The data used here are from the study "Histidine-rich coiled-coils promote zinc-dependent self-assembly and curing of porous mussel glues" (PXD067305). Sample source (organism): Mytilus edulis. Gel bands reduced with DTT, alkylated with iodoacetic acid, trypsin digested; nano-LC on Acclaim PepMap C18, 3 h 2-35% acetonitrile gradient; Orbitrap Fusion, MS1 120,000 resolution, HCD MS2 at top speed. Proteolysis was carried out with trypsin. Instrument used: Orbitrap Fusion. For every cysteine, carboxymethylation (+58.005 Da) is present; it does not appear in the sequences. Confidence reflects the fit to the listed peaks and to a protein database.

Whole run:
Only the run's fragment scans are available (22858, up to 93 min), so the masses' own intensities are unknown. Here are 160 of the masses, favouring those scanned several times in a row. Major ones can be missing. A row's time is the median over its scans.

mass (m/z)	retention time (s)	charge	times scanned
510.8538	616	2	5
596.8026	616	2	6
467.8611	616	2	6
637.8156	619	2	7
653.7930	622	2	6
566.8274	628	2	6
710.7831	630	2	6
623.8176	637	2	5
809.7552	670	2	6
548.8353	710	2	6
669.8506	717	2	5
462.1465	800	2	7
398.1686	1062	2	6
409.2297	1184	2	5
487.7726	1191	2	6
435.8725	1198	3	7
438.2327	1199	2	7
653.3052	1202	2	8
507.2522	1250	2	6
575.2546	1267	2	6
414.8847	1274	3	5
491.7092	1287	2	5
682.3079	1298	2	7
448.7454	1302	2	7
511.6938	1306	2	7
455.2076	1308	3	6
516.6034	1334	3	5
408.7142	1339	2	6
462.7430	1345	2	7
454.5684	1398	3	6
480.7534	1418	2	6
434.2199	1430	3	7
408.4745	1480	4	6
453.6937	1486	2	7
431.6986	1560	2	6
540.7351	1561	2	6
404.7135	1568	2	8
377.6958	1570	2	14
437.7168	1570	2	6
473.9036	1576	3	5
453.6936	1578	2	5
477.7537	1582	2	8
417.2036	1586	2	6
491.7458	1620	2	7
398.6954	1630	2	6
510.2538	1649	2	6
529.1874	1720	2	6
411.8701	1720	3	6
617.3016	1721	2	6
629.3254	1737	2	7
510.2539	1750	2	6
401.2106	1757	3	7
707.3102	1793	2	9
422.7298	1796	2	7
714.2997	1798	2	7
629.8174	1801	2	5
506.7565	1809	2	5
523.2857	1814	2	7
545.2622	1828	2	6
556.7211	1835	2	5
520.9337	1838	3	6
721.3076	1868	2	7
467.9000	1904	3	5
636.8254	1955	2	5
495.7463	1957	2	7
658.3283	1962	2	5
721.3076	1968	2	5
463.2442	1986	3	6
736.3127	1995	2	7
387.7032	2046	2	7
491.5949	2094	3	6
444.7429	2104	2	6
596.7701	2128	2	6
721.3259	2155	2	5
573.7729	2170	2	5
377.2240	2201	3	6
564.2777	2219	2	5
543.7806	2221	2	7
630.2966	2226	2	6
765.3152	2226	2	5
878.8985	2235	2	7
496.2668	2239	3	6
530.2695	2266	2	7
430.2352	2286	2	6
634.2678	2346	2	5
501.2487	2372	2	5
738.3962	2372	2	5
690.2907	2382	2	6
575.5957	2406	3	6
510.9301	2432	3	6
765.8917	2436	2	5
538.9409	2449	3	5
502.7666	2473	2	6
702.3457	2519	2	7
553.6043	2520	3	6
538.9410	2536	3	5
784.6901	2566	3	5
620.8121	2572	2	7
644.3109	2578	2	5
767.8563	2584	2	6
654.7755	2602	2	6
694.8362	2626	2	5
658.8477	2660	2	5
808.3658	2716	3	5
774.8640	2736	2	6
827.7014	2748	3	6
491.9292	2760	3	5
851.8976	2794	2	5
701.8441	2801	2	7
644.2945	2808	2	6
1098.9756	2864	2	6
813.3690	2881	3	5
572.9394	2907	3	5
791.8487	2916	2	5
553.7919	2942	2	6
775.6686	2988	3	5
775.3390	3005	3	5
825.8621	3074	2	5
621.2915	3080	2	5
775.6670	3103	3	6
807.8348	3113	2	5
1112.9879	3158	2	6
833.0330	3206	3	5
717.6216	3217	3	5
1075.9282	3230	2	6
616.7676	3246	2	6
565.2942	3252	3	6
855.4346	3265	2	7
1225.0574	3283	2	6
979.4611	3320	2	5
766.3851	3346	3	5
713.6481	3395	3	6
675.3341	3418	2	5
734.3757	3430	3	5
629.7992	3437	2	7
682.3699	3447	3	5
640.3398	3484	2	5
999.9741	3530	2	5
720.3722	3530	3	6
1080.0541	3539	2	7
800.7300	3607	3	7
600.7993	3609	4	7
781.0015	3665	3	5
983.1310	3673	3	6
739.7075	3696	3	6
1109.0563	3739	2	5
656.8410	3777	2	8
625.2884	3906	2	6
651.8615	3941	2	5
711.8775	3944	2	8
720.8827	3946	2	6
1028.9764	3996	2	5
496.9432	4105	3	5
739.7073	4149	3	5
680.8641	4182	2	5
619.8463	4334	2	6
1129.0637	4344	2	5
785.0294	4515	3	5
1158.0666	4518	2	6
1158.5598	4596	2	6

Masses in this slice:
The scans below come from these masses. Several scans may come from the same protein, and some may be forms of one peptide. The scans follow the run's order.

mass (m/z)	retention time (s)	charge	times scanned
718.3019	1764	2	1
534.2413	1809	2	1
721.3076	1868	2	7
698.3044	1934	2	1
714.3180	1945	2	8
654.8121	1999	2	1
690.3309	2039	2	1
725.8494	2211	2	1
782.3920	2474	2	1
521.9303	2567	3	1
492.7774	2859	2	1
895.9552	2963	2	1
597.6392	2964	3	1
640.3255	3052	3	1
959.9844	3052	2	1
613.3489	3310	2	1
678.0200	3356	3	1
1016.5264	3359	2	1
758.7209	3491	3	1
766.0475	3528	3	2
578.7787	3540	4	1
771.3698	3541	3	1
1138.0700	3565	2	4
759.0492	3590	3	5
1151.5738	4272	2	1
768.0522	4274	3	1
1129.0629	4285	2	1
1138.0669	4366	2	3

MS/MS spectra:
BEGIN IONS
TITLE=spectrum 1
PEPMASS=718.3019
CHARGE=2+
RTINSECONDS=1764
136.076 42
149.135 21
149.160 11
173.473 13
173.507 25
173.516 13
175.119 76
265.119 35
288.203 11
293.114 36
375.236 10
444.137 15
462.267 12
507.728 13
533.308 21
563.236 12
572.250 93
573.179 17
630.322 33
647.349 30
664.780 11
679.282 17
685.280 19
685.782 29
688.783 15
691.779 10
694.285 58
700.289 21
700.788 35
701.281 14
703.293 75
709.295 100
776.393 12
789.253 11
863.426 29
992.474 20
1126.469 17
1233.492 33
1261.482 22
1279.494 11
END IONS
Peptide: YEEESENASSLR and a sodium ion in place of a proton (+21.982 Da), position not fixed by the fragments (0.90)
Protein: Paramyosin (MEDL_24660, A0A8S3RM96)
Ions assigned: {"709.295": "parent-H2O²⁺", "572.250": "y(10)²⁺", "175.119": "y(1)", "136.076": "immonium Y", "293.114": "b(2)", "265.119": "a(2)", "630.322": "y(6)-NH3", "1233.492": "a(11)", "647.349": "y(6)", "863.426": "y(8)", "1261.482": "b(11)", "533.308": "y(5)", "992.474": "y(9)", "1126.469": "y(10)-NH3", "573.179": "b(4)", "444.137": "b(3)", "563.236": "y(10)-H2O²⁺", "462.267": "y(4)", "776.393": "y(7)", "288.203": "y(2)", "789.253": "b(6)", "375.236": "y(3)"}

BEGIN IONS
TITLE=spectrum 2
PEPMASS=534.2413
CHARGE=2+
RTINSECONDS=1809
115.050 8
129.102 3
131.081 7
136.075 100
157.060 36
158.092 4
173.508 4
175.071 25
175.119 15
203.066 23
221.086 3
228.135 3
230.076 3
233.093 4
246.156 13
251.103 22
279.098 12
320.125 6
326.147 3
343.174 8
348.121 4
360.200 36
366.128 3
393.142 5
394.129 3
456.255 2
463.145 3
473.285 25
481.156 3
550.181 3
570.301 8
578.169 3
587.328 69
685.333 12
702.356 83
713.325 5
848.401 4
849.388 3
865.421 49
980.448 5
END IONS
Peptide: SDYDNLNAR (0.99)
Protein: Paramyosin (MEDL_24660, A0A8S3RM96)
Ions assigned: {"136.075": "immonium Y", "702.356": "y(6)", "587.328": "y(5)", "865.421": "y(7)", "360.200": "y(3)", "473.285": "y(4)", "175.071": "a(2)", "203.066": "b(2)", "251.103": "internal DY-CO", "175.119": "y(1)", "246.156": "y(2)", "685.333": "y(6)-NH3", "279.098": "internal DY", "343.174": "y(3)-NH3", "570.301": "y(5)-NH3", "393.142": "internal YDN", "980.448": "y(8)", "348.121": "b(3)-H2O", "848.401": "y(7)-NH3", "158.092": "y(1)-NH3", "366.128": "b(3)", "463.145": "b(4)-H2O", "228.135": "internal NL", "230.076": "internal DN", "578.169": "b(5)-NH3", "481.156": "b(4)", "456.255": "y(4)-NH3"}

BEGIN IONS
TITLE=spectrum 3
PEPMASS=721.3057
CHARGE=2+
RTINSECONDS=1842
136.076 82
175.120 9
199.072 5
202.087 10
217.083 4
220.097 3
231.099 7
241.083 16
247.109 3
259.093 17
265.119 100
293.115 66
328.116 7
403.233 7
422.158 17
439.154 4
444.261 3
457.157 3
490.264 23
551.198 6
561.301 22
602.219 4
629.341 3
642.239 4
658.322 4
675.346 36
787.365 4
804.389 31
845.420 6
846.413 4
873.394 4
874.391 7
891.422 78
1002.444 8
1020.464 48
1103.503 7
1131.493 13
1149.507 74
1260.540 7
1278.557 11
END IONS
Peptide: YEEESENASS(+27.99)LR (0.85)
Protein: Paramyosin (MEDL_24660, A0A8S3RM96)
Ions assigned: {"265.119": "a(2)", "136.076": "immonium Y", "891.422": "y(8)", "1149.507": "y(10)", "293.115": "b(2)", "1020.464": "y(9)", "675.346": "y(6)", "804.389": "y(7)", "490.264": "y(4)", "561.301": "y(5)", "422.158": "b(3)", "259.093": "internal EE", "241.083": "internal EE-H2O", "1131.493": "y(10)-H2O", "1278.557": "y(11)", "175.120": "y(1)", "403.233": "y(3)", "231.099": "internal EE-CO", "874.391": "y(8)-NH3", "1260.540": "y(11)-H2O", "551.198": "b(4)", "199.072": "internal ES-H2O", "217.083": "internal ES", "658.322": "y(6)-NH3", "787.365": "y(7)-NH3"}

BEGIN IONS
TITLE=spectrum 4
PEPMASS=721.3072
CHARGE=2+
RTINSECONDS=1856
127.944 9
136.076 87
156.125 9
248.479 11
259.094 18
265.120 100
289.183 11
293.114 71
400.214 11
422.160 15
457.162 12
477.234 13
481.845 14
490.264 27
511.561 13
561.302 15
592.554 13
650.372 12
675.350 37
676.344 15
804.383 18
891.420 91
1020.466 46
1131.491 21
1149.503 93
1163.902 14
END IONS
Peptide: YEEESENASS(+27.99)LR (0.45); YEEESENAS(+27.99)SLR (0.45)
Same sequence; the site is what is uncertain.
Protein: Paramyosin (MEDL_24660, A0A8S3RM96)
Ions assigned (first sequence): {"265.120": "a(2)", "1149.503": "y(10)", "891.420": "y(8)", "136.076": "immonium Y", "293.114": "b(2)", "1020.466": "y(9)", "675.350": "y(6)", "490.264": "y(4)", "1131.491": "y(10)-H2O", "804.383": "y(7)", "259.094": "internal EE", "561.302": "y(5)", "422.160": "b(3)"}

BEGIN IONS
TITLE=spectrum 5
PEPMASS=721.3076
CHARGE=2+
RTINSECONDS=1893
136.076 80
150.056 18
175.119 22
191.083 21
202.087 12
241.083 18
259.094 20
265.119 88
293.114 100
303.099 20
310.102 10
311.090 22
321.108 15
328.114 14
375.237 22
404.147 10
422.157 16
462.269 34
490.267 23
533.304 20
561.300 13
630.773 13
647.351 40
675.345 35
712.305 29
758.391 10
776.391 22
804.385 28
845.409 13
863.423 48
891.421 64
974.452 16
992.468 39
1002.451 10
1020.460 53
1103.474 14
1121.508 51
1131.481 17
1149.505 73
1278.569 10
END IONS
Same precursor as scan 3. A modification may sit on another residue here, which would move the fragments between the two sites. Shared peaks include that scan's b(2), b(3), y(1), y(8), y(9) and y(10).
Peptide: YEEES(+27.99)ENASSLR (0.65); YEEESENAS(+27.99)SLR (0.20)
Same sequence; the site is what is uncertain.
Protein: Paramyosin (MEDL_24660, A0A8S3RM96)
Ions assigned (first sequence): {"293.114": "b(2)", "265.119": "a(2)", "136.076": "immonium Y", "1149.505": "y(10)", "891.421": "y(8)", "1020.460": "y(9)", "647.351": "y(6)", "462.269": "y(4)", "712.305": "parent-H2O²⁺", "375.237": "y(3)", "175.119": "y(1)", "776.391": "y(7)", "259.094": "internal EE", "533.304": "y(5)", "241.083": "internal EE-H2O", "422.157": "b(3)", "630.773": "y(11)-H2O²⁺", "1002.451": "y(9)-H2O", "404.147": "b(3)-H2O"}

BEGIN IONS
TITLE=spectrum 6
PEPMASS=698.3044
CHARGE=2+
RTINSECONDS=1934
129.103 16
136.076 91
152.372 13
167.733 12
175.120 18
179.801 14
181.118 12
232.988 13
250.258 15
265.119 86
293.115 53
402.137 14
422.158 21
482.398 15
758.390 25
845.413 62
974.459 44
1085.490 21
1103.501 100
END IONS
Peptide: YEEESE(-18.01)NASSLR (0.20); YEEESENAS(-18.01)SLR (0.10); YEEESENASS(-18.01)LR (0.10)
Same sequence; the site is what is uncertain.
Protein: Paramyosin (MEDL_24660, A0A8S3RM96), if the peptide is right
Ions assigned (first sequence): {"1103.501": "y(10)", "136.076": "immonium Y", "265.119": "a(2)", "845.413": "y(8)", "293.115": "b(2)", "974.459": "y(9)", "758.390": "y(7)", "422.158": "b(3)", "1085.490": "y(10)-H2O", "175.120": "y(1)"}

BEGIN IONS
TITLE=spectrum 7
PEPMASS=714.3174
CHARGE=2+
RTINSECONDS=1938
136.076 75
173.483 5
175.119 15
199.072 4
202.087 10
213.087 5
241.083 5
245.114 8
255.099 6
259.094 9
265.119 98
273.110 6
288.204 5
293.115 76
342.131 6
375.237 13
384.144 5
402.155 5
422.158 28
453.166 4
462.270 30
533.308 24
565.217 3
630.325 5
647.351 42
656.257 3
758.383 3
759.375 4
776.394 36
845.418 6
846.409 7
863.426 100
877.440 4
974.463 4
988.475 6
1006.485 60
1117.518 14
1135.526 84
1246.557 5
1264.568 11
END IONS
Compared with scan 1, the neutral mass is about 7.97 Da lighter. Shared peaks include scan 1's y(1), y(2), y(3), y(4), y(5), y(6), y(7) and y(8). Shifted by that mass: scan 1's b(4) to 565.217.
Peptide: YEEE(+14.02)SENASSLR (0.90)
Protein: Paramyosin (MEDL_24660, A0A8S3RM96)
Ions assigned: {"863.426": "y(8)", "265.119": "a(2)", "1135.526": "y(10)", "293.115": "b(2)", "136.076": "immonium Y", "1006.485": "y(9)", "647.351": "y(6)", "776.394": "y(7)", "462.270": "y(4)", "422.158": "b(3)", "533.308": "y(5)", "175.119": "y(1)", "1117.518": "y(10)-H2O", "375.237": "y(3)", "1264.568": "y(11)", "259.094": "internal EE", "245.114": "internal EE(+14.02)-CO", "988.475": "y(9)-H2O", "255.099": "internal EE(+14.02)-H2O", "273.110": "internal EE(+14.02)", "845.418": "y(8)-H2O", "288.204": "y(2)", "384.144": "internal EEE(+14.02)-H2O", "241.083": "internal EE-H2O", "630.325": "y(6)-NH3", "1246.557": "y(11)-H2O", "402.155": "internal EEE(+14.02)", "759.375": "y(7)-NH3", "758.383": "y(7)-H2O", "565.217": "b(4)"}

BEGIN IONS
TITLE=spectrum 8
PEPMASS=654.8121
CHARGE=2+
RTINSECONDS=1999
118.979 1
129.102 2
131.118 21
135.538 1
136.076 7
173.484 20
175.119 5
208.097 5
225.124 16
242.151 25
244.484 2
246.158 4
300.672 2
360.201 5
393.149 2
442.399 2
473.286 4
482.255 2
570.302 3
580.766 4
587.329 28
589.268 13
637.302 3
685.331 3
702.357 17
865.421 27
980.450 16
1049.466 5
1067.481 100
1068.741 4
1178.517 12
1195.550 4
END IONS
Compared with scan 2, this peptide measures about 241.14 Da heavier. The peaks in common include that scan's y(1), y(2), y(3), y(4), y(5), y(6), y(7) and y(8).
Peptide: IQSDYDNLNAR (0.99)
Protein: Paramyosin (MEDL_24660, A0A8S3RM96)
Ions assigned: {"1067.481": "y(9)", "587.329": "y(5)", "865.421": "y(7)", "242.151": "b(2)", "702.357": "y(6)", "980.450": "y(8)", "225.124": "b(2)-NH3", "589.268": "b(5)-H2O", "1178.517": "y(10)-NH3", "136.076": "immonium Y", "360.201": "y(3)", "1049.466": "y(9)-H2O", "175.119": "y(1)", "246.158": "y(2)", "1195.550": "y(10)", "473.286": "y(4)", "685.331": "y(6)-NH3", "570.302": "y(5)-NH3"}

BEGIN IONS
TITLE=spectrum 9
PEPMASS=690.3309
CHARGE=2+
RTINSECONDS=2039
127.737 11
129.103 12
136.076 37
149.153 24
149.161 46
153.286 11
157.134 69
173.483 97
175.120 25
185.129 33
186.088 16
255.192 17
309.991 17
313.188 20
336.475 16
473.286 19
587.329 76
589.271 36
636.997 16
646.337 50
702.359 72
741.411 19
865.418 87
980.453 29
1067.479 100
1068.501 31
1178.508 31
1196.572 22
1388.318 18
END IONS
Against scan 8, this peptide measures about 71.04 Da heavier. Shared peaks include scan 8's y(1), y(4), y(5), y(6), y(7), y(8) and y(9). Shifted by that mass: scan 8's b(2) to 313.188 (b(3) here).
Peptide: AIQSDYDNLNAR (0.99)
Protein: Paramyosin (MEDL_24660, A0A8S3RM96)
Ions assigned: {"1067.479": "y(9)", "865.418": "y(7)", "587.329": "y(5)", "702.359": "y(6)", "157.134": "a(2)", "136.076": "immonium Y", "589.271": "y(10)-H2O²⁺", "185.129": "b(2)", "1178.508": "y(10)-NH3", "980.453": "y(8)", "175.120": "y(1)", "313.188": "b(3)", "473.286": "y(4)", "186.088": "internal NA"}

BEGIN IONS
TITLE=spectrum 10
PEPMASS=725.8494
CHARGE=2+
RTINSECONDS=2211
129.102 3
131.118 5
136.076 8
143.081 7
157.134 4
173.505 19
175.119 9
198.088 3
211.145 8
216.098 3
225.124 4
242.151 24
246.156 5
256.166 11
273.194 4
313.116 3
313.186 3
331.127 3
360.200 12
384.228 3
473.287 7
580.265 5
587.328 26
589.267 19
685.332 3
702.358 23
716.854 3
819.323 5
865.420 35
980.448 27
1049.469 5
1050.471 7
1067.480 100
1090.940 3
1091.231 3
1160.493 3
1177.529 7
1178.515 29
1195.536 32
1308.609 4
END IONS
Relative to scan 9, this peptide measures about 71.04 Da heavier. Recurring here: that scan's y(1), y(4), y(5), y(6), y(7), y(8) and y(9). Moved by the same mass: that scan's b(2) to 256.166 (b(3) here), b(3) to 384.228 (b(4) here).
Peptide: AAIQSDYDNLNAR (0.99)
Protein: Paramyosin (MEDL_24660, A0A8S3RM96)
Ions assigned: {"1067.480": "y(9)", "865.420": "y(7)", "1195.536": "y(10)", "1178.515": "y(10)-NH3", "980.448": "y(8)", "587.328": "y(5)", "242.151": "internal IQ", "702.358": "y(6)", "589.267": "y(10)-H2O²⁺", "360.200": "y(3)", "256.166": "b(3)", "175.119": "y(1)", "136.076": "immonium Y", "1177.529": "y(10)-H2O", "473.287": "y(4)", "143.081": "b(2)", "1049.469": "y(9)-H2O", "246.156": "y(2)", "1308.609": "y(11)", "331.127": "internal QSD", "216.098": "internal QS", "313.186": "internal AIQ", "716.854": "parent-H2O²⁺", "313.116": "internal QSD-H2O", "384.228": "b(4)", "685.332": "y(6)-NH3", "198.088": "internal QS-H2O"}

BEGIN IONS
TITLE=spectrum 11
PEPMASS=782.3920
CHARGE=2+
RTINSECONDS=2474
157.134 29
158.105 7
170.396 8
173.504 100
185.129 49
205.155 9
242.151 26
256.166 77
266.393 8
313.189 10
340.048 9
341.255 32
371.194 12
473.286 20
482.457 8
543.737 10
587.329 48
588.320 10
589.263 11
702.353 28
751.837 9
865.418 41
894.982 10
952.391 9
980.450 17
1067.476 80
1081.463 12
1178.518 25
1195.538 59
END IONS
Compared with scan 10, this peptide measures about 113.09 Da heavier. The peaks in common include that scan's y(4), y(5), y(6), y(7), y(8), y(9) and y(10). Moved by the same mass: scan 10's b(2) to 256.166 (b(3) here).
Peptide: LAAIQSDYDNLNAR (0.99)
Protein: Paramyosin (MEDL_24660, A0A8S3RM96)
Ions assigned: {"1067.476": "y(9)", "256.166": "b(3)", "1195.538": "y(10)", "185.129": "b(2)", "587.329": "y(5)", "865.418": "y(7)", "157.134": "a(2)", "702.353": "y(6)", "242.151": "internal IQ", "1178.518": "y(10)-NH3", "473.286": "y(4)", "980.450": "y(8)", "589.263": "y(10)-H2O²⁺", "313.189": "internal AIQ"}

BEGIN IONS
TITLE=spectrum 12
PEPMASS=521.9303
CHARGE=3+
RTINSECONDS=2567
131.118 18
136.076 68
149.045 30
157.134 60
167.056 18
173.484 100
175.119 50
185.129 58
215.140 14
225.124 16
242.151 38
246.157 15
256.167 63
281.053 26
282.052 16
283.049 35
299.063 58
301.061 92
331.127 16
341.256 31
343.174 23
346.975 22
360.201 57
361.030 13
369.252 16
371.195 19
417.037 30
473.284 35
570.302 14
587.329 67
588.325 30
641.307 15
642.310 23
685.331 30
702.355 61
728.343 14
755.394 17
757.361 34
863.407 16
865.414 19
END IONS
Same neutral mass as scan 11, at another charge, but 2 min later. Shared peaks include scan 11's b(2), b(3), y(4), y(5), y(6) and y(7).
Peptide: LAAIQSDYDNLNAR (0.99)
Protein: Paramyosin (MEDL_24660, A0A8S3RM96)
Ions assigned: {"136.076": "immonium Y", "587.329": "y(5)", "256.167": "b(3)", "702.355": "y(6)", "157.134": "a(2)", "185.129": "b(2)", "360.201": "y(3)", "175.119": "y(1)", "242.151": "internal IQ", "473.284": "y(4)", "341.256": "a(4)", "685.331": "y(6)-NH3", "343.174": "y(3)-NH3", "865.414": "y(7)", "331.127": "internal QSD", "369.252": "b(4)", "246.157": "y(2)", "570.302": "y(5)-NH3"}

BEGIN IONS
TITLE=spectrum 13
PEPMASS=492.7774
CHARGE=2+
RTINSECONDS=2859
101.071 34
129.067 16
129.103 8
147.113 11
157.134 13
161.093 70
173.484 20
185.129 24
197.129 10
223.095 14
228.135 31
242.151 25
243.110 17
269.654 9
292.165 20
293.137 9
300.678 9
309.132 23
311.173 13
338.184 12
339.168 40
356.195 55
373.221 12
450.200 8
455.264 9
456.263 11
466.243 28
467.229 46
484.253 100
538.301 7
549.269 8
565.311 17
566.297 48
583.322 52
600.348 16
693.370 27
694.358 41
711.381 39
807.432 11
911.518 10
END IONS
Peptide: QNLQVQLAA (0.99)
Protein: Paramyosin (MEDL_24660, A0A8S3RM96)
Ions assigned: {"484.253": "b(4)", "161.093": "y(2)", "356.195": "b(3)", "583.322": "b(5)", "566.297": "b(5)-NH3", "467.229": "b(4)-NH3", "694.358": "b(6)-NH3", "339.168": "b(3)-NH3", "711.381": "b(6)", "101.071": "a(1)", "228.135": "internal NL", "466.243": "b(4)-H2O", "693.370": "b(6)-H2O", "242.151": "internal LQ", "185.129": "internal LA", "565.311": "b(5)-H2O", "243.110": "b(2)", "157.134": "internal LA-CO", "338.184": "b(3)-H2O", "807.432": "b(7)-NH3", "455.264": "internal NLQV"}

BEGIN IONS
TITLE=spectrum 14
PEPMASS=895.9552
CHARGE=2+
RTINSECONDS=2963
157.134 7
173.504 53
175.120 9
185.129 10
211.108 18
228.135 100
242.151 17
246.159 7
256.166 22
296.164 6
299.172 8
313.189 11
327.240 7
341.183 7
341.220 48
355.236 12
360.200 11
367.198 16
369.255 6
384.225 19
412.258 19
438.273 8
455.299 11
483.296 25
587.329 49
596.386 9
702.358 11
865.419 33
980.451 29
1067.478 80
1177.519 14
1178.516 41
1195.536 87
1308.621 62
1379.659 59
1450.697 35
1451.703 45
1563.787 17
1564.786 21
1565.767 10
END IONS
Against scan 11, the neutral mass is about 227.13 Da heavier. Shared peaks include that scan's y(5), y(6), y(7), y(8), y(9) and y(10). Shifted by that mass: scan 11's b(2) to 412.258 (b(4) here), b(3) to 483.296 (b(5) here).
Peptide: VQLAAIQSDYDNLNAR (0.99)
Protein: Paramyosin (MEDL_24660, A0A8S3RM96)
Ions assigned: {"228.135": "b(2)", "1195.536": "y(10)", "1067.478": "y(9)", "1308.621": "y(11)", "1379.659": "y(12)", "587.329": "y(5)", "341.220": "b(3)", "1451.703": "y(13) M+1", "1178.516": "y(10)-NH3", "1450.697": "y(13)", "865.419": "y(7)", "980.451": "y(8)", "483.296": "b(5)", "256.166": "internal LAA", "1564.786": "y(14) M+1", "412.258": "b(4)", "384.225": "internal QLAA", "211.108": "b(2)-NH3", "242.151": "internal QL", "1563.787": "y(14)", "1177.519": "y(10)-H2O", "702.358": "y(6)", "360.200": "y(3)", "313.189": "internal QLA", "455.299": "a(5)", "185.129": "internal LA", "175.120": "y(1)", "596.386": "b(6)", "299.172": "internal LNA", "157.134": "internal LA-CO", "246.159": "y(2)", "369.255": "internal LAAI"}

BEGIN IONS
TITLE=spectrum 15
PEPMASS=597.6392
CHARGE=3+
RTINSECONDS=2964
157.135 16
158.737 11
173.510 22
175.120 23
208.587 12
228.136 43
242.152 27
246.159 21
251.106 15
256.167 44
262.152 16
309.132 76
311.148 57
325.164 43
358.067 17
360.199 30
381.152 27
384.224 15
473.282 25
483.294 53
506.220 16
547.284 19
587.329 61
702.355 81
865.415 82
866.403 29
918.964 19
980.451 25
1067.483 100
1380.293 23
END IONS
The same neutral mass as scan 14, in a different charge state and at about the same time. Recurring here: that scan's y(1), y(2), y(3), y(5), y(6), y(7), y(8) and y(9).
Peptide: VQLAAIQSDYDNLNAR (0.99)
Protein: Paramyosin (MEDL_24660, A0A8S3RM96)
Ions assigned: {"1067.483": "y(9)", "865.415": "y(7)", "702.355": "y(6)", "587.329": "y(5)", "483.294": "b(5)", "256.167": "internal LAA", "228.136": "b(2)", "360.199": "y(3)", "242.152": "internal QL", "473.282": "y(4)", "980.451": "y(8)", "175.120": "y(1)", "246.159": "y(2)", "384.224": "internal QLAA"}

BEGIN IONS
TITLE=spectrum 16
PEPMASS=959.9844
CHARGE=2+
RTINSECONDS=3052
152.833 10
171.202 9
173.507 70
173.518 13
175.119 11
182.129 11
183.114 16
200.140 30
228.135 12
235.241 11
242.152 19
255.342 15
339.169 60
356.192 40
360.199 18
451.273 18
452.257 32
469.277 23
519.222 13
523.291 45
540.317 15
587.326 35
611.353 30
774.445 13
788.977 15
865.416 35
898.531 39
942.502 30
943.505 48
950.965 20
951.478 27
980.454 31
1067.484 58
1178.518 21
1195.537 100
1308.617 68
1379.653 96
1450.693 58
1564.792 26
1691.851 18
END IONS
Relative to scan 14, the neutral mass is about 128.06 Da heavier. The peaks in common include that scan's y(5), y(7), y(8), y(9), y(10), y(11), y(12) and y(13). Moved by the same mass: that scan's b(2) to 356.192 (b(3) here), b(3) to 469.277 (b(4) here), b(4) to 540.317 (b(5) here), b(5) to 611.353 (b(6) here), y(14) to 1691.851 (y(15) here).
Peptide: QVQLAAIQSDYDNLNAR (0.99)
Protein: Paramyosin (MEDL_24660, A0A8S3RM96)
Ions assigned: {"1195.537": "y(10)", "1379.653": "y(12)", "1308.617": "y(11)", "339.169": "b(3)-NH3", "1067.484": "y(9)", "1450.693": "y(13)", "523.291": "b(5)-NH3", "356.192": "b(3)", "587.326": "y(5)", "865.416": "y(7)", "452.257": "b(4)-NH3", "980.454": "y(8)", "200.140": "a(2)", "611.353": "b(6)", "951.478": "parent-NH3²⁺", "469.277": "b(4)", "1178.518": "y(10)-NH3", "242.152": "internal QL", "451.273": "b(4)-H2O", "360.199": "y(3)", "1691.851": "y(15)", "540.317": "b(5)", "228.135": "b(2)", "175.119": "y(1)"}

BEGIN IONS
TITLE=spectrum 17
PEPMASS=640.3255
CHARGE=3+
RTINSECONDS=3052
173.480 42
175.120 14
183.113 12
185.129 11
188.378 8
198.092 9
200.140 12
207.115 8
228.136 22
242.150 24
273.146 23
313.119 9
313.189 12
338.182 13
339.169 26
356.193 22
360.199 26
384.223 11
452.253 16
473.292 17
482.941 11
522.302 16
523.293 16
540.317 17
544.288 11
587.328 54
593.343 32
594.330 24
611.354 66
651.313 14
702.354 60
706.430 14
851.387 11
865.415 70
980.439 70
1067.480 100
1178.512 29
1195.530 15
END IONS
The same neutral mass as scan 16, at another charge and at about the same time. Recurring here: scan 16's b(6), y(1), y(3), y(5), y(7), y(8), y(9) and y(10).
Peptide: QVQLAAIQSDYDNLNAR (0.99)
Protein: Paramyosin (MEDL_24660, A0A8S3RM96)
Ions assigned: {"1067.480": "y(9)", "865.415": "y(7)", "980.439": "y(8)", "611.354": "b(6)", "702.354": "y(6)", "587.328": "y(5)", "593.343": "b(6)-H2O", "1178.512": "y(10)-NH3", "339.169": "b(3)-NH3", "360.199": "y(3)", "594.330": "b(6)-NH3", "242.150": "internal QL", "356.193": "b(3)", "228.136": "b(2)", "473.292": "y(4)", "540.317": "b(5)", "523.293": "b(5)-NH3", "522.302": "b(5)-H2O", "452.253": "b(4)-NH3", "1195.530": "y(10)", "175.120": "y(1)", "706.430": "b(7)-H2O", "338.182": "b(3)-H2O", "200.140": "a(2)", "313.189": "internal QLA", "384.223": "internal QLAA", "185.129": "internal LA"}

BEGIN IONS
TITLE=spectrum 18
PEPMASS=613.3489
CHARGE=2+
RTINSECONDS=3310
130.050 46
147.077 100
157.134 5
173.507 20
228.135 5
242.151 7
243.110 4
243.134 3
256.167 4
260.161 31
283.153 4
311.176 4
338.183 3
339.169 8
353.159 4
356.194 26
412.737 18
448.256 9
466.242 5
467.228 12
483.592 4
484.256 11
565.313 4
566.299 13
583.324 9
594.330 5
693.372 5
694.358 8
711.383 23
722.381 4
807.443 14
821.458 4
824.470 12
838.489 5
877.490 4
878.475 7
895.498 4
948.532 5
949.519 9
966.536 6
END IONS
Compared with scan 13, the neutral mass is about 241.14 Da heavier. The peaks in common include that scan's b(2), b(3), b(4), b(5) and b(6).
Peptide: QNLQVQLAAIQ (0.99)
Protein: Paramyosin (MEDL_24660, A0A8S3RM96)
Ions assigned: {"147.077": "y(1)", "130.050": "y(1)-NH3", "260.161": "y(2)", "356.194": "b(3)", "711.383": "b(6)", "807.443": "b(7)-NH3", "566.299": "b(5)-NH3", "824.470": "b(7)", "467.228": "b(4)-NH3", "484.256": "b(4)", "583.324": "b(5)", "949.519": "b(9)-NH3", "339.169": "b(3)-NH3", "694.358": "b(6)-NH3", "242.151": "y(2)-H2O", "878.475": "b(8)-NH3", "966.536": "b(9)", "693.372": "b(6)-H2O", "228.135": "internal NL", "948.532": "b(9)-H2O", "466.242": "b(4)-H2O", "243.110": "b(2)", "877.490": "b(8)-H2O", "895.498": "b(8)", "565.313": "b(5)-H2O", "256.167": "internal LAA", "243.134": "y(2)-NH3", "338.183": "b(3)-H2O"}

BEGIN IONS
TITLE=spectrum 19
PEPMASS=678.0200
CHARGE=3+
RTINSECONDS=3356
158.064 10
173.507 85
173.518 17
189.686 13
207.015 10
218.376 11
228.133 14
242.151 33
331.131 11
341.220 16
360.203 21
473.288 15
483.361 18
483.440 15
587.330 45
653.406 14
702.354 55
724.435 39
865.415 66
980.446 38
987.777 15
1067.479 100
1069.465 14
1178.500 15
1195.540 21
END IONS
Relative to scan 17, the neutral mass is about 113.08 Da heavier. The peaks in common include scan 17's y(3), y(4), y(5), y(6), y(7), y(8), y(9) and y(10). Moved by the same mass: scan 17's b(2) to 341.220 (b(3) here), b(5) to 653.406 (b(6) here), b(6) to 724.435 (b(7) here).
Peptide: LQVQLAAIQSDYDNLNAR (0.99)
Protein: Paramyosin (MEDL_24660, A0A8S3RM96)
Ions assigned: {"1067.479": "y(9)", "865.415": "y(7)", "702.354": "y(6)", "587.330": "y(5)", "724.435": "b(7)", "980.446": "y(8)", "242.151": "b(2)", "1195.540": "y(10)", "360.203": "y(3)", "341.220": "b(3)", "1178.500": "y(10)-NH3", "473.288": "y(4)", "653.406": "b(6)"}

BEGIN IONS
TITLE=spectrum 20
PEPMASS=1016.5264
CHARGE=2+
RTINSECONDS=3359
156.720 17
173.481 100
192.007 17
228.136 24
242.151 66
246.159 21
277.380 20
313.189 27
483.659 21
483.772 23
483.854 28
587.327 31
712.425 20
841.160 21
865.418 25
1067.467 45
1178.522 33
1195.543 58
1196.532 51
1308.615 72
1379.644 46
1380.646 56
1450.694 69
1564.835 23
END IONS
The same neutral mass as scan 19, at another charge and at about the same time. Recurring here: that scan's b(2), y(5), y(7), y(9) and y(10).
Peptide: LQVQLAAIQSDYDNLNAR (0.99)
Protein: Paramyosin (MEDL_24660, A0A8S3RM96)
Ions assigned: {"1308.615": "y(11)", "1450.694": "y(13)", "242.151": "b(2)", "1195.543": "y(10)", "1380.646": "y(12) M+1", "1379.644": "y(12)", "1067.467": "y(9)", "1178.522": "y(10)-NH3", "587.327": "y(5)", "313.189": "internal QLA", "865.418": "y(7)", "228.136": "internal QV", "246.159": "y(2)"}

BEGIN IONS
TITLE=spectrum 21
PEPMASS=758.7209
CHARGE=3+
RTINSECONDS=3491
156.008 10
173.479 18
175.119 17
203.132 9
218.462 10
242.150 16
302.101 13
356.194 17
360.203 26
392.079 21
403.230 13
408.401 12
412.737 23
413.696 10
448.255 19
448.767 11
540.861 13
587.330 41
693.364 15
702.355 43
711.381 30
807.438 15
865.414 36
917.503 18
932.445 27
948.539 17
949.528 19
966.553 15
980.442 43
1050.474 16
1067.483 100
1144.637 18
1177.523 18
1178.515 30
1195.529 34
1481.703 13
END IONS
Compared with scan 20, this peptide measures about 242.10 Da heavier. Shared peaks include that scan's y(5), y(7), y(9) and y(10).
Peptide: QNLQVQLAAIQSDYDNLNAR (0.99)
Protein: Paramyosin (MEDL_24660, A0A8S3RM96)
Ions assigned: {"1067.483": "y(9)", "702.355": "y(6)", "980.442": "y(8)", "587.330": "y(5)", "865.414": "y(7)", "1195.529": "y(10)", "1178.515": "y(10)-NH3", "711.381": "b(6)", "360.203": "y(3)", "949.528": "b(9)-NH3", "1177.523": "y(10)-H2O", "356.194": "b(3)", "948.539": "b(9)-H2O", "175.119": "y(1)", "242.150": "internal LQ", "966.553": "b(9)", "807.438": "b(7)-NH3", "693.364": "b(6)-H2O"}

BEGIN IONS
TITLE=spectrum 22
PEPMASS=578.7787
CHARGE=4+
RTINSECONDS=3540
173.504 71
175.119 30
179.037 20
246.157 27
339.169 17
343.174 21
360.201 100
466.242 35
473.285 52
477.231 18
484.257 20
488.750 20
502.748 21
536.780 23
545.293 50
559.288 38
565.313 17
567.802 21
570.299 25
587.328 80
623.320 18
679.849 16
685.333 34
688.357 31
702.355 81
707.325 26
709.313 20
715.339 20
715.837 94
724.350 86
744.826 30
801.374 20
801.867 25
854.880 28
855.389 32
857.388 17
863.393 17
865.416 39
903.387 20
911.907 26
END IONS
Relative to scan 21, the neutral mass is about 37.94 Da heavier. Shared peaks include scan 21's y(1), y(3), y(5), y(6) and y(7).
Peptide: QNLQVQLAAIQSDYDNLNAR with a calcium ion in place of two protons (+37.947 Da) (unlocalised) (0.90)
Protein: Paramyosin (MEDL_24660, A0A8S3RM96)
Ions assigned: {"360.201": "y(3)", "702.355": "y(6)", "587.328": "y(5)", "473.285": "y(4)", "865.416": "y(7)", "466.242": "b(4)-H2O", "685.333": "y(6)-NH3", "744.826": "y(13)²⁺", "175.119": "y(1)", "246.157": "y(2)", "570.299": "y(5)-NH3", "343.174": "y(3)-NH3", "484.257": "b(4)", "801.374": "y(14)²⁺", "709.313": "y(12)²⁺", "339.169": "b(3)-NH3", "565.313": "b(5)-H2O"}

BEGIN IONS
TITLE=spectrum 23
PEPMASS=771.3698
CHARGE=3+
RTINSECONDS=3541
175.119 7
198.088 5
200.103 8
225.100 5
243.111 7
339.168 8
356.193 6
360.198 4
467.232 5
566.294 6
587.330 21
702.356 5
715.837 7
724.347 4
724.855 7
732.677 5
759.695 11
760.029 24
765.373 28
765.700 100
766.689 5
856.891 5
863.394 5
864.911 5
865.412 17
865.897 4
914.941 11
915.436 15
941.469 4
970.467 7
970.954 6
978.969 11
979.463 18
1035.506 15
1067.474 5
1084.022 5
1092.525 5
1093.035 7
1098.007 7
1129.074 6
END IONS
Peptide: QNLQVQLAAIQSDYDNLNAR + a calcium ion in place of two protons (+37.947 Da) (site open) (0.40)
Protein: Paramyosin (MEDL_24660, A0A8S3RM96), if the peptide is right
Ions assigned: {"765.700": "parent-NH3³⁺", "765.373": "parent-H2O³⁺", "587.330": "y(5)", "979.463": "y(17)²⁺ M+1", "865.412": "y(7)", "1035.506": "y(18)²⁺", "915.436": "y(16)²⁺ M+1", "914.941": "y(16)²⁺", "978.969": "y(17)²⁺", "339.168": "b(3)-NH3", "1093.035": "y(19)²⁺ M+1", "175.119": "y(1)", "243.111": "b(2)", "356.193": "b(3)", "566.294": "b(5)-NH3", "467.232": "b(4)-NH3", "1084.022": "y(19)-NH3²⁺", "856.891": "y(15)-NH3²⁺", "1092.525": "y(19)²⁺", "702.356": "y(6)", "225.100": "b(2)-H2O", "360.198": "y(3)"}

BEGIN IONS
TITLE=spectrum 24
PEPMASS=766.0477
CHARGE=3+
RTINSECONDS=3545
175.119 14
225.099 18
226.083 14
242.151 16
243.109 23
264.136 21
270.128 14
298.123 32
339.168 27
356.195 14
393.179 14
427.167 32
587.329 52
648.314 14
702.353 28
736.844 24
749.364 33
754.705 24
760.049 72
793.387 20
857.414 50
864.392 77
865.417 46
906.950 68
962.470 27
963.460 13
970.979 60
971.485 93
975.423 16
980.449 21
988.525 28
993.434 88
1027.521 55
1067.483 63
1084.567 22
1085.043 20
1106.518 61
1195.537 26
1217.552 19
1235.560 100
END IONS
Peptide: none found

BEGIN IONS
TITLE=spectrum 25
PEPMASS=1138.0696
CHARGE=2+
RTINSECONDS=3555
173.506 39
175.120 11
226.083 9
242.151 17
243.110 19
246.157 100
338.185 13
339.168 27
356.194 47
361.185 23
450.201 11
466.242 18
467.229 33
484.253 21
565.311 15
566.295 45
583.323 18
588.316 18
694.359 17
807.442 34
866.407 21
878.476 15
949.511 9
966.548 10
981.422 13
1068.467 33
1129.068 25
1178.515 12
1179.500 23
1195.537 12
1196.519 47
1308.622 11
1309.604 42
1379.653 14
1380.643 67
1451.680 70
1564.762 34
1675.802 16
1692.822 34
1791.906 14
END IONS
Relative to scan 21, the neutral mass is about 0.98 Da heavier. Shared peaks include scan 21's b(3), b(9) and y(1). Moved by the same mass: that scan's y(3) to 361.185, y(5) to 588.316, y(7) to 866.407, y(8) to 981.422, y(9) to 1068.467.
Peptide: QNLQVQLAAIQSDYDNLN(+0.98)AR (0.98)
Protein: Paramyosin (MEDL_24660, A0A8S3RM96)
Ions assigned: {"246.157": "y(2)", "1451.680": "y(13)", "1380.643": "y(12)", "356.194": "b(3)", "1196.519": "y(10)", "566.295": "b(5)-NH3", "1309.604": "y(11)", "807.442": "b(7)-NH3", "1564.762": "y(14)", "1692.822": "y(15)", "467.229": "b(4)-NH3", "1068.467": "y(9)", "339.168": "b(3)-NH3", "1129.068": "parent-H2O²⁺", "1179.500": "y(10)-NH3", "361.185": "y(3)", "866.407": "y(7)", "484.253": "b(4)", "243.110": "b(2)", "583.323": "b(5)", "588.316": "y(5)", "466.242": "b(4)-H2O", "694.359": "b(6)-NH3", "242.151": "internal LQ", "1675.802": "y(15)-NH3", "878.476": "b(8)-NH3", "565.311": "b(5)-H2O", "1791.906": "y(16)", "338.185": "b(3)-H2O", "981.422": "y(8)", "1178.515": "y(10)-H2O", "175.120": "y(1)", "966.548": "b(9)", "949.511": "b(9)-NH3", "226.083": "b(2)-NH3"}

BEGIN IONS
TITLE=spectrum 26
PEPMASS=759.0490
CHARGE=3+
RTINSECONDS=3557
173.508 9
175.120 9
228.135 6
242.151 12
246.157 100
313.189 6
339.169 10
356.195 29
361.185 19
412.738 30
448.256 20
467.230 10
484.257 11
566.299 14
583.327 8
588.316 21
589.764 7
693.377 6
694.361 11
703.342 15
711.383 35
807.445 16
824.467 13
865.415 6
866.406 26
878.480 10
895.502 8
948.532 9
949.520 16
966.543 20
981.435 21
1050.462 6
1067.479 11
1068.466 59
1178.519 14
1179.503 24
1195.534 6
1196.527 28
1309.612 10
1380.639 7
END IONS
Same neutral mass as scan 25, at another charge and at about the same time. Shared peaks include scan 25's y(3), y(5), y(7), y(8), y(9), y(10), y(11) and y(12).
Peptide: QNLQVQLAAIQSDYDNLN(+0.98)AR (0.98)
Protein: Paramyosin (MEDL_24660, A0A8S3RM96)
Ions assigned: {"246.157": "y(2)", "1068.466": "y(9)", "711.383": "b(6)", "356.195": "b(3)", "1196.527": "y(10)", "866.406": "y(7)", "1179.503": "y(10)-NH3", "981.435": "y(8)", "588.316": "y(5)", "966.543": "b(9)", "361.185": "y(3)", "949.520": "b(9)-NH3", "807.445": "b(7)-NH3", "703.342": "y(6)", "566.299": "b(5)-NH3", "1178.519": "y(10)-H2O", "824.467": "b(7)", "242.151": "internal LQ", "484.257": "b(4)", "694.361": "b(6)-NH3", "1309.612": "y(11)", "339.169": "b(3)-NH3", "467.230": "b(4)-NH3", "878.480": "b(8)-NH3", "175.120": "y(1)", "948.532": "b(9)-H2O", "583.327": "b(5)", "895.502": "b(8)", "589.764": "y(10)-H2O²⁺", "1380.639": "y(12)", "228.135": "internal NL", "693.377": "b(6)-H2O", "1050.462": "y(9)-H2O", "313.189": "internal QLA"}

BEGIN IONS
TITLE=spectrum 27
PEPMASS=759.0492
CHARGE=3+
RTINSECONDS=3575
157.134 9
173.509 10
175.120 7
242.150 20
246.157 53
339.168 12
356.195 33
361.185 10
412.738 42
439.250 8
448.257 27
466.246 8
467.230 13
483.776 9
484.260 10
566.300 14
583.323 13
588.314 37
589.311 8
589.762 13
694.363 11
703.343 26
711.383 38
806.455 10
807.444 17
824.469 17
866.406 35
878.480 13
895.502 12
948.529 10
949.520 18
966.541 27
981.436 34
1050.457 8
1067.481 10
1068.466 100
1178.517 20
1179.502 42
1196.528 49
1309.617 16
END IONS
The same precursor as scan 26 and at about the same time. Shared peaks include scan 26's y(3), y(5), y(6), y(7), y(8), y(9), y(10) and y(11).
Peptide: QNLQVQLAAIQSDYDNLN(+0.98)AR (0.98)
Protein: Paramyosin (MEDL_24660, A0A8S3RM96)
Ions assigned: {"1068.466": "y(9)", "246.157": "y(2)", "1196.528": "y(10)", "1179.502": "y(10)-NH3", "711.383": "b(6)", "588.314": "y(5)", "866.406": "y(7)", "981.436": "y(8)", "356.195": "b(3)", "966.541": "b(9)", "703.343": "y(6)", "1178.517": "y(10)-H2O", "242.150": "internal LQ", "949.520": "b(9)-NH3", "807.444": "b(7)-NH3", "824.469": "b(7)", "1309.617": "y(11)", "566.300": "b(5)-NH3", "589.762": "y(10)-H2O²⁺", "878.480": "b(8)-NH3", "583.323": "b(5)", "467.230": "b(4)-NH3", "895.502": "b(8)", "339.168": "b(3)-NH3", "694.363": "b(6)-NH3", "484.260": "b(4)", "948.529": "b(9)-H2O", "361.185": "y(3)", "806.455": "b(7)-H2O", "466.246": "b(4)-H2O", "1050.457": "y(9)-H2O", "175.120": "y(1)"}

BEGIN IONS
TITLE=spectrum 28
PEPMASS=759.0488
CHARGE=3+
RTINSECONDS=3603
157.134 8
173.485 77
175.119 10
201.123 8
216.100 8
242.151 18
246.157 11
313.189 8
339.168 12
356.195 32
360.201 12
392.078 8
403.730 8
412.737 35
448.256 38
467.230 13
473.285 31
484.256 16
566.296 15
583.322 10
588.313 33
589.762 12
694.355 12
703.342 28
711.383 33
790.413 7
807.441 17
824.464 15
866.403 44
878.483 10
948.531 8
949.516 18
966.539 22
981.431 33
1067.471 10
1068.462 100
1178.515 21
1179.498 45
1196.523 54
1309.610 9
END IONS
The same neutral mass as scan 25, at another charge. A modification may sit on another residue here, which would move the fragments between the two sites. Shared peaks include scan 25's y(1), y(2), y(5), y(7), y(8), y(9), y(10) and y(11).
Peptide: QNLQVQLAAIQSDYDN(+0.98)LNAR (0.99)
Protein: Paramyosin (MEDL_24660, A0A8S3RM96)
Ions assigned: {"1068.462": "y(9)", "1196.523": "y(10)", "1179.498": "y(10)-NH3", "866.403": "y(7)", "711.383": "b(6)", "588.313": "y(5)", "981.431": "y(8)", "356.195": "b(3)", "473.285": "y(4)", "703.342": "y(6)", "966.539": "b(9)", "1178.515": "y(10)-H2O", "242.151": "internal LQ", "949.516": "b(9)-NH3", "807.441": "b(7)-NH3", "484.256": "b(4)", "824.464": "b(7)", "566.296": "b(5)-NH3", "467.230": "b(4)-NH3", "589.762": "y(10)-H2O²⁺", "694.355": "b(6)-NH3", "339.168": "b(3)-NH3", "360.201": "y(3)", "246.157": "y(2)", "175.119": "y(1)", "583.322": "b(5)", "878.483": "b(8)-NH3", "1309.610": "y(11)", "216.100": "internal QS", "948.531": "b(9)-H2O", "313.189": "internal QLA"}

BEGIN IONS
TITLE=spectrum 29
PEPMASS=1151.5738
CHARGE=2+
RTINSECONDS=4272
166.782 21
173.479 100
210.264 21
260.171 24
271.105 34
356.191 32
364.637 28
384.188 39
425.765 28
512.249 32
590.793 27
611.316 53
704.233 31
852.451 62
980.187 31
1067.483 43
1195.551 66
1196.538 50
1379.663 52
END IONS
Peptide: (+27.99)-QNLQVQLAAIQSDYDNLNAR (0.40)
Protein: Paramyosin (MEDL_24660, A0A8S3RM96), if the peptide is right
Ions assigned: {"1195.551": "y(10)", "852.451": "b(7)", "611.316": "b(5)", "1379.663": "y(12)", "1067.483": "y(9)", "384.188": "b(3)", "271.105": "b(2)", "512.249": "b(4)", "356.191": "a(3)"}

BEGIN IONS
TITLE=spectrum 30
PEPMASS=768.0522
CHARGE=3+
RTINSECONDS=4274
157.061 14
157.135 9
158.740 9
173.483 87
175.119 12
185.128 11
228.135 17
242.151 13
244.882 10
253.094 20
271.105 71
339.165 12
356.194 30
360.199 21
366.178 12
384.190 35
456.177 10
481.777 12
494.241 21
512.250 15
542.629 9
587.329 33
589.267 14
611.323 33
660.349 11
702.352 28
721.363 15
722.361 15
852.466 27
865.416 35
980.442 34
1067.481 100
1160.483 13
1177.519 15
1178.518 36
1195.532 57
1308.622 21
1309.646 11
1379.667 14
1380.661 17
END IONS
Against scan 21, the neutral mass is about 27.99 Da heavier. The peaks in common include that scan's y(1), y(3), y(5), y(6), y(7), y(8), y(9) and y(10). Shifted by that mass: scan 21's b(3) to 384.190.
Peptide: (+27.99)-QNLQVQLAAIQSDYDNLNAR (0.90)
Protein: Paramyosin (MEDL_24660, A0A8S3RM96)
Ions assigned: {"1067.481": "y(9)", "271.105": "b(2)", "1195.532": "y(10)", "1178.518": "y(10)-NH3", "865.416": "y(7)", "384.190": "b(3)", "980.442": "y(8)", "611.323": "b(5)", "587.329": "y(5)", "356.194": "a(3)", "702.352": "y(6)", "852.466": "b(7)", "494.241": "b(4)-H2O", "1308.622": "y(11)", "360.199": "y(3)", "253.094": "b(2)-H2O", "1380.661": "y(12) M+1", "228.135": "internal NL", "721.363": "b(6)-H2O", "512.250": "b(4)", "1177.519": "y(10)-H2O", "589.267": "y(10)-H2O²⁺", "157.061": "b(1)", "1379.667": "y(12)", "242.151": "internal LQ", "175.119": "y(1)", "366.178": "b(3)-H2O", "185.128": "internal LA", "157.135": "internal LA-CO"}

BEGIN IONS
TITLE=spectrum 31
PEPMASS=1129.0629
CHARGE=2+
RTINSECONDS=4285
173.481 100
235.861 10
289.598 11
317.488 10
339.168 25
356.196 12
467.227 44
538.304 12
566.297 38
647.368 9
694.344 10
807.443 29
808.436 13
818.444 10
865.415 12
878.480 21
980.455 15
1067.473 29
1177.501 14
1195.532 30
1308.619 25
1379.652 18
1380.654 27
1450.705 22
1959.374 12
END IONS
Against scan 21, this peptide measures about 17.03 Da lighter. Shared peaks include scan 21's y(7), y(8), y(9) and y(10). Shifted by that mass: scan 21's b(3) to 339.168, b(6) to 694.344.
Peptide: (-17.03)-QNLQVQLAAIQSDYDNLNAR (0.99)
Protein: Paramyosin (MEDL_24660, A0A8S3RM96)
Ions assigned: {"467.227": "b(4)", "566.297": "b(5)", "1195.532": "y(10)", "1067.473": "y(9)", "807.443": "b(7)", "1380.654": "y(12) M+1", "1308.619": "y(11)", "339.168": "b(3)", "1450.705": "y(13)", "878.480": "b(8)", "1379.652": "y(12)", "980.455": "y(8)", "1177.501": "y(10)-H2O", "865.415": "y(7)", "356.196": "internal NLQ", "538.304": "a(5)", "694.344": "b(6)"}

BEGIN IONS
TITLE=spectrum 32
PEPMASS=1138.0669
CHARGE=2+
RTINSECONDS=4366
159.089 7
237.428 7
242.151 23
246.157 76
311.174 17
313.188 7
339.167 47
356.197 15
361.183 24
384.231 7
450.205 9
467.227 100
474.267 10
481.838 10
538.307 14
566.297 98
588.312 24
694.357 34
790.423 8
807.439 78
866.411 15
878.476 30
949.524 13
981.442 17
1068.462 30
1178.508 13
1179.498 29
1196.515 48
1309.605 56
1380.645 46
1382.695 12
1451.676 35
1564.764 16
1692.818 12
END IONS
Same neutral mass as scan 28, at another charge, but 13 min later. A modification may sit on another residue here, which would move the fragments between the two sites. Recurring here: scan 28's b(3), y(2), y(5), y(7), y(8), y(9), y(10) and y(11).
Peptide: QNLQVQLAAIQSDYDNLN(+0.98)AR (0.99)
Protein: Paramyosin (MEDL_24660, A0A8S3RM96)
Ions assigned: {"467.227": "b(4)-NH3", "566.297": "b(5)-NH3", "807.439": "b(7)-NH3", "246.157": "y(2)", "1309.605": "y(11)", "1196.515": "y(10)", "339.167": "b(3)-NH3", "1380.645": "y(12)", "1451.676": "y(13)", "694.357": "b(6)-NH3", "1068.462": "y(9)", "878.476": "b(8)-NH3", "1179.498": "y(10)-NH3", "588.312": "y(5)", "361.183": "y(3)", "242.151": "internal LQ", "981.442": "y(8)", "1564.764": "y(14)", "356.197": "b(3)", "866.411": "y(7)", "1178.508": "y(10)-H2O", "949.524": "b(9)-NH3", "1692.818": "y(15)", "474.267": "y(4)", "313.188": "internal QLA"}

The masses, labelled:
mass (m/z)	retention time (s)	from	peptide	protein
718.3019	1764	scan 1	YEEESENASSLR with a sodium ion in place of a proton (+21.982 Da) (unlocalised)	Paramyosin (A0A8S3RM96)
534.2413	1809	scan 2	SDYDNLNAR	Paramyosin (A0A8S3RM96)
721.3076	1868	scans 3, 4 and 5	YEEESENASS(+27.99)LR	Paramyosin (A0A8S3RM96)
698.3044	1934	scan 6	YEEESE(-18.01)NASSLR (only a guess)	Paramyosin (A0A8S3RM96), if the peptide is right
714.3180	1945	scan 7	YEEE(+14.02)SENASSLR	Paramyosin (A0A8S3RM96)
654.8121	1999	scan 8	IQSDYDNLNAR	Paramyosin (A0A8S3RM96)
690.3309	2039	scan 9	AIQSDYDNLNAR	Paramyosin (A0A8S3RM96)
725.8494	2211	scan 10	AAIQSDYDNLNAR	Paramyosin (A0A8S3RM96)
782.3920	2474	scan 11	LAAIQSDYDNLNAR	Paramyosin (A0A8S3RM96)
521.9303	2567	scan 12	LAAIQSDYDNLNAR	Paramyosin (A0A8S3RM96)
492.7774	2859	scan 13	QNLQVQLAA	Paramyosin (A0A8S3RM96)
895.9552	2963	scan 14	VQLAAIQSDYDNLNAR	Paramyosin (A0A8S3RM96)
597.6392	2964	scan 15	VQLAAIQSDYDNLNAR	Paramyosin (A0A8S3RM96)
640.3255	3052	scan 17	QVQLAAIQSDYDNLNAR	Paramyosin (A0A8S3RM96)
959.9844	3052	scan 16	QVQLAAIQSDYDNLNAR	Paramyosin (A0A8S3RM96)
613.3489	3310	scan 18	QNLQVQLAAIQ	Paramyosin (A0A8S3RM96)
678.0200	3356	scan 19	LQVQLAAIQSDYDNLNAR	Paramyosin (A0A8S3RM96)
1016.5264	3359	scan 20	LQVQLAAIQSDYDNLNAR	Paramyosin (A0A8S3RM96)
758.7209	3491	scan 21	QNLQVQLAAIQSDYDNLNAR	Paramyosin (A0A8S3RM96)
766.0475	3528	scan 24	unknown	-
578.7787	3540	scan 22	QNLQVQLAAIQSDYDNLNAR + a calcium ion in place of two protons (+37.947 Da) (site open)	Paramyosin (A0A8S3RM96)
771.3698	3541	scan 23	QNLQVQLAAIQSDYDNLNAR and a calcium ion in place of two protons (+37.947 Da), position not fixed by the fragments (only a guess)	Paramyosin (A0A8S3RM96), if the peptide is right
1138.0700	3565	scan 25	QNLQVQLAAIQSDYDNLN(+0.98)AR	Paramyosin (A0A8S3RM96)
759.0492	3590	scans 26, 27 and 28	QNLQVQLAAIQSDYDN(+0.98)LNAR	Paramyosin (A0A8S3RM96)
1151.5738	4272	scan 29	(+27.99)-QNLQVQLAAIQSDYDNLNAR (only a guess)	Paramyosin (A0A8S3RM96), if the peptide is right
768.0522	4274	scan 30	(+27.99)-QNLQVQLAAIQSDYDNLNAR	Paramyosin (A0A8S3RM96)
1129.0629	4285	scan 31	(-17.03)-QNLQVQLAAIQSDYDNLNAR	Paramyosin (A0A8S3RM96)
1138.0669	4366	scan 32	QNLQVQLAAIQSDYDNLN(+0.98)AR	Paramyosin (A0A8S3RM96)

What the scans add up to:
- Scans 1, 2, 3, 4, 5, 7, 8, 9, 10, 11, 12, 13, 14, 15, 16, 17, 18, 19, 20, 21, 22, 25, 26, 27, 28, 30, 31 and 32: 12 peptides of Paramyosin (MEDL_24660, A0A8S3RM96). These scans cover residues 253-284 of its 869 residues. Scans 6, 23 and 29 may belong here too.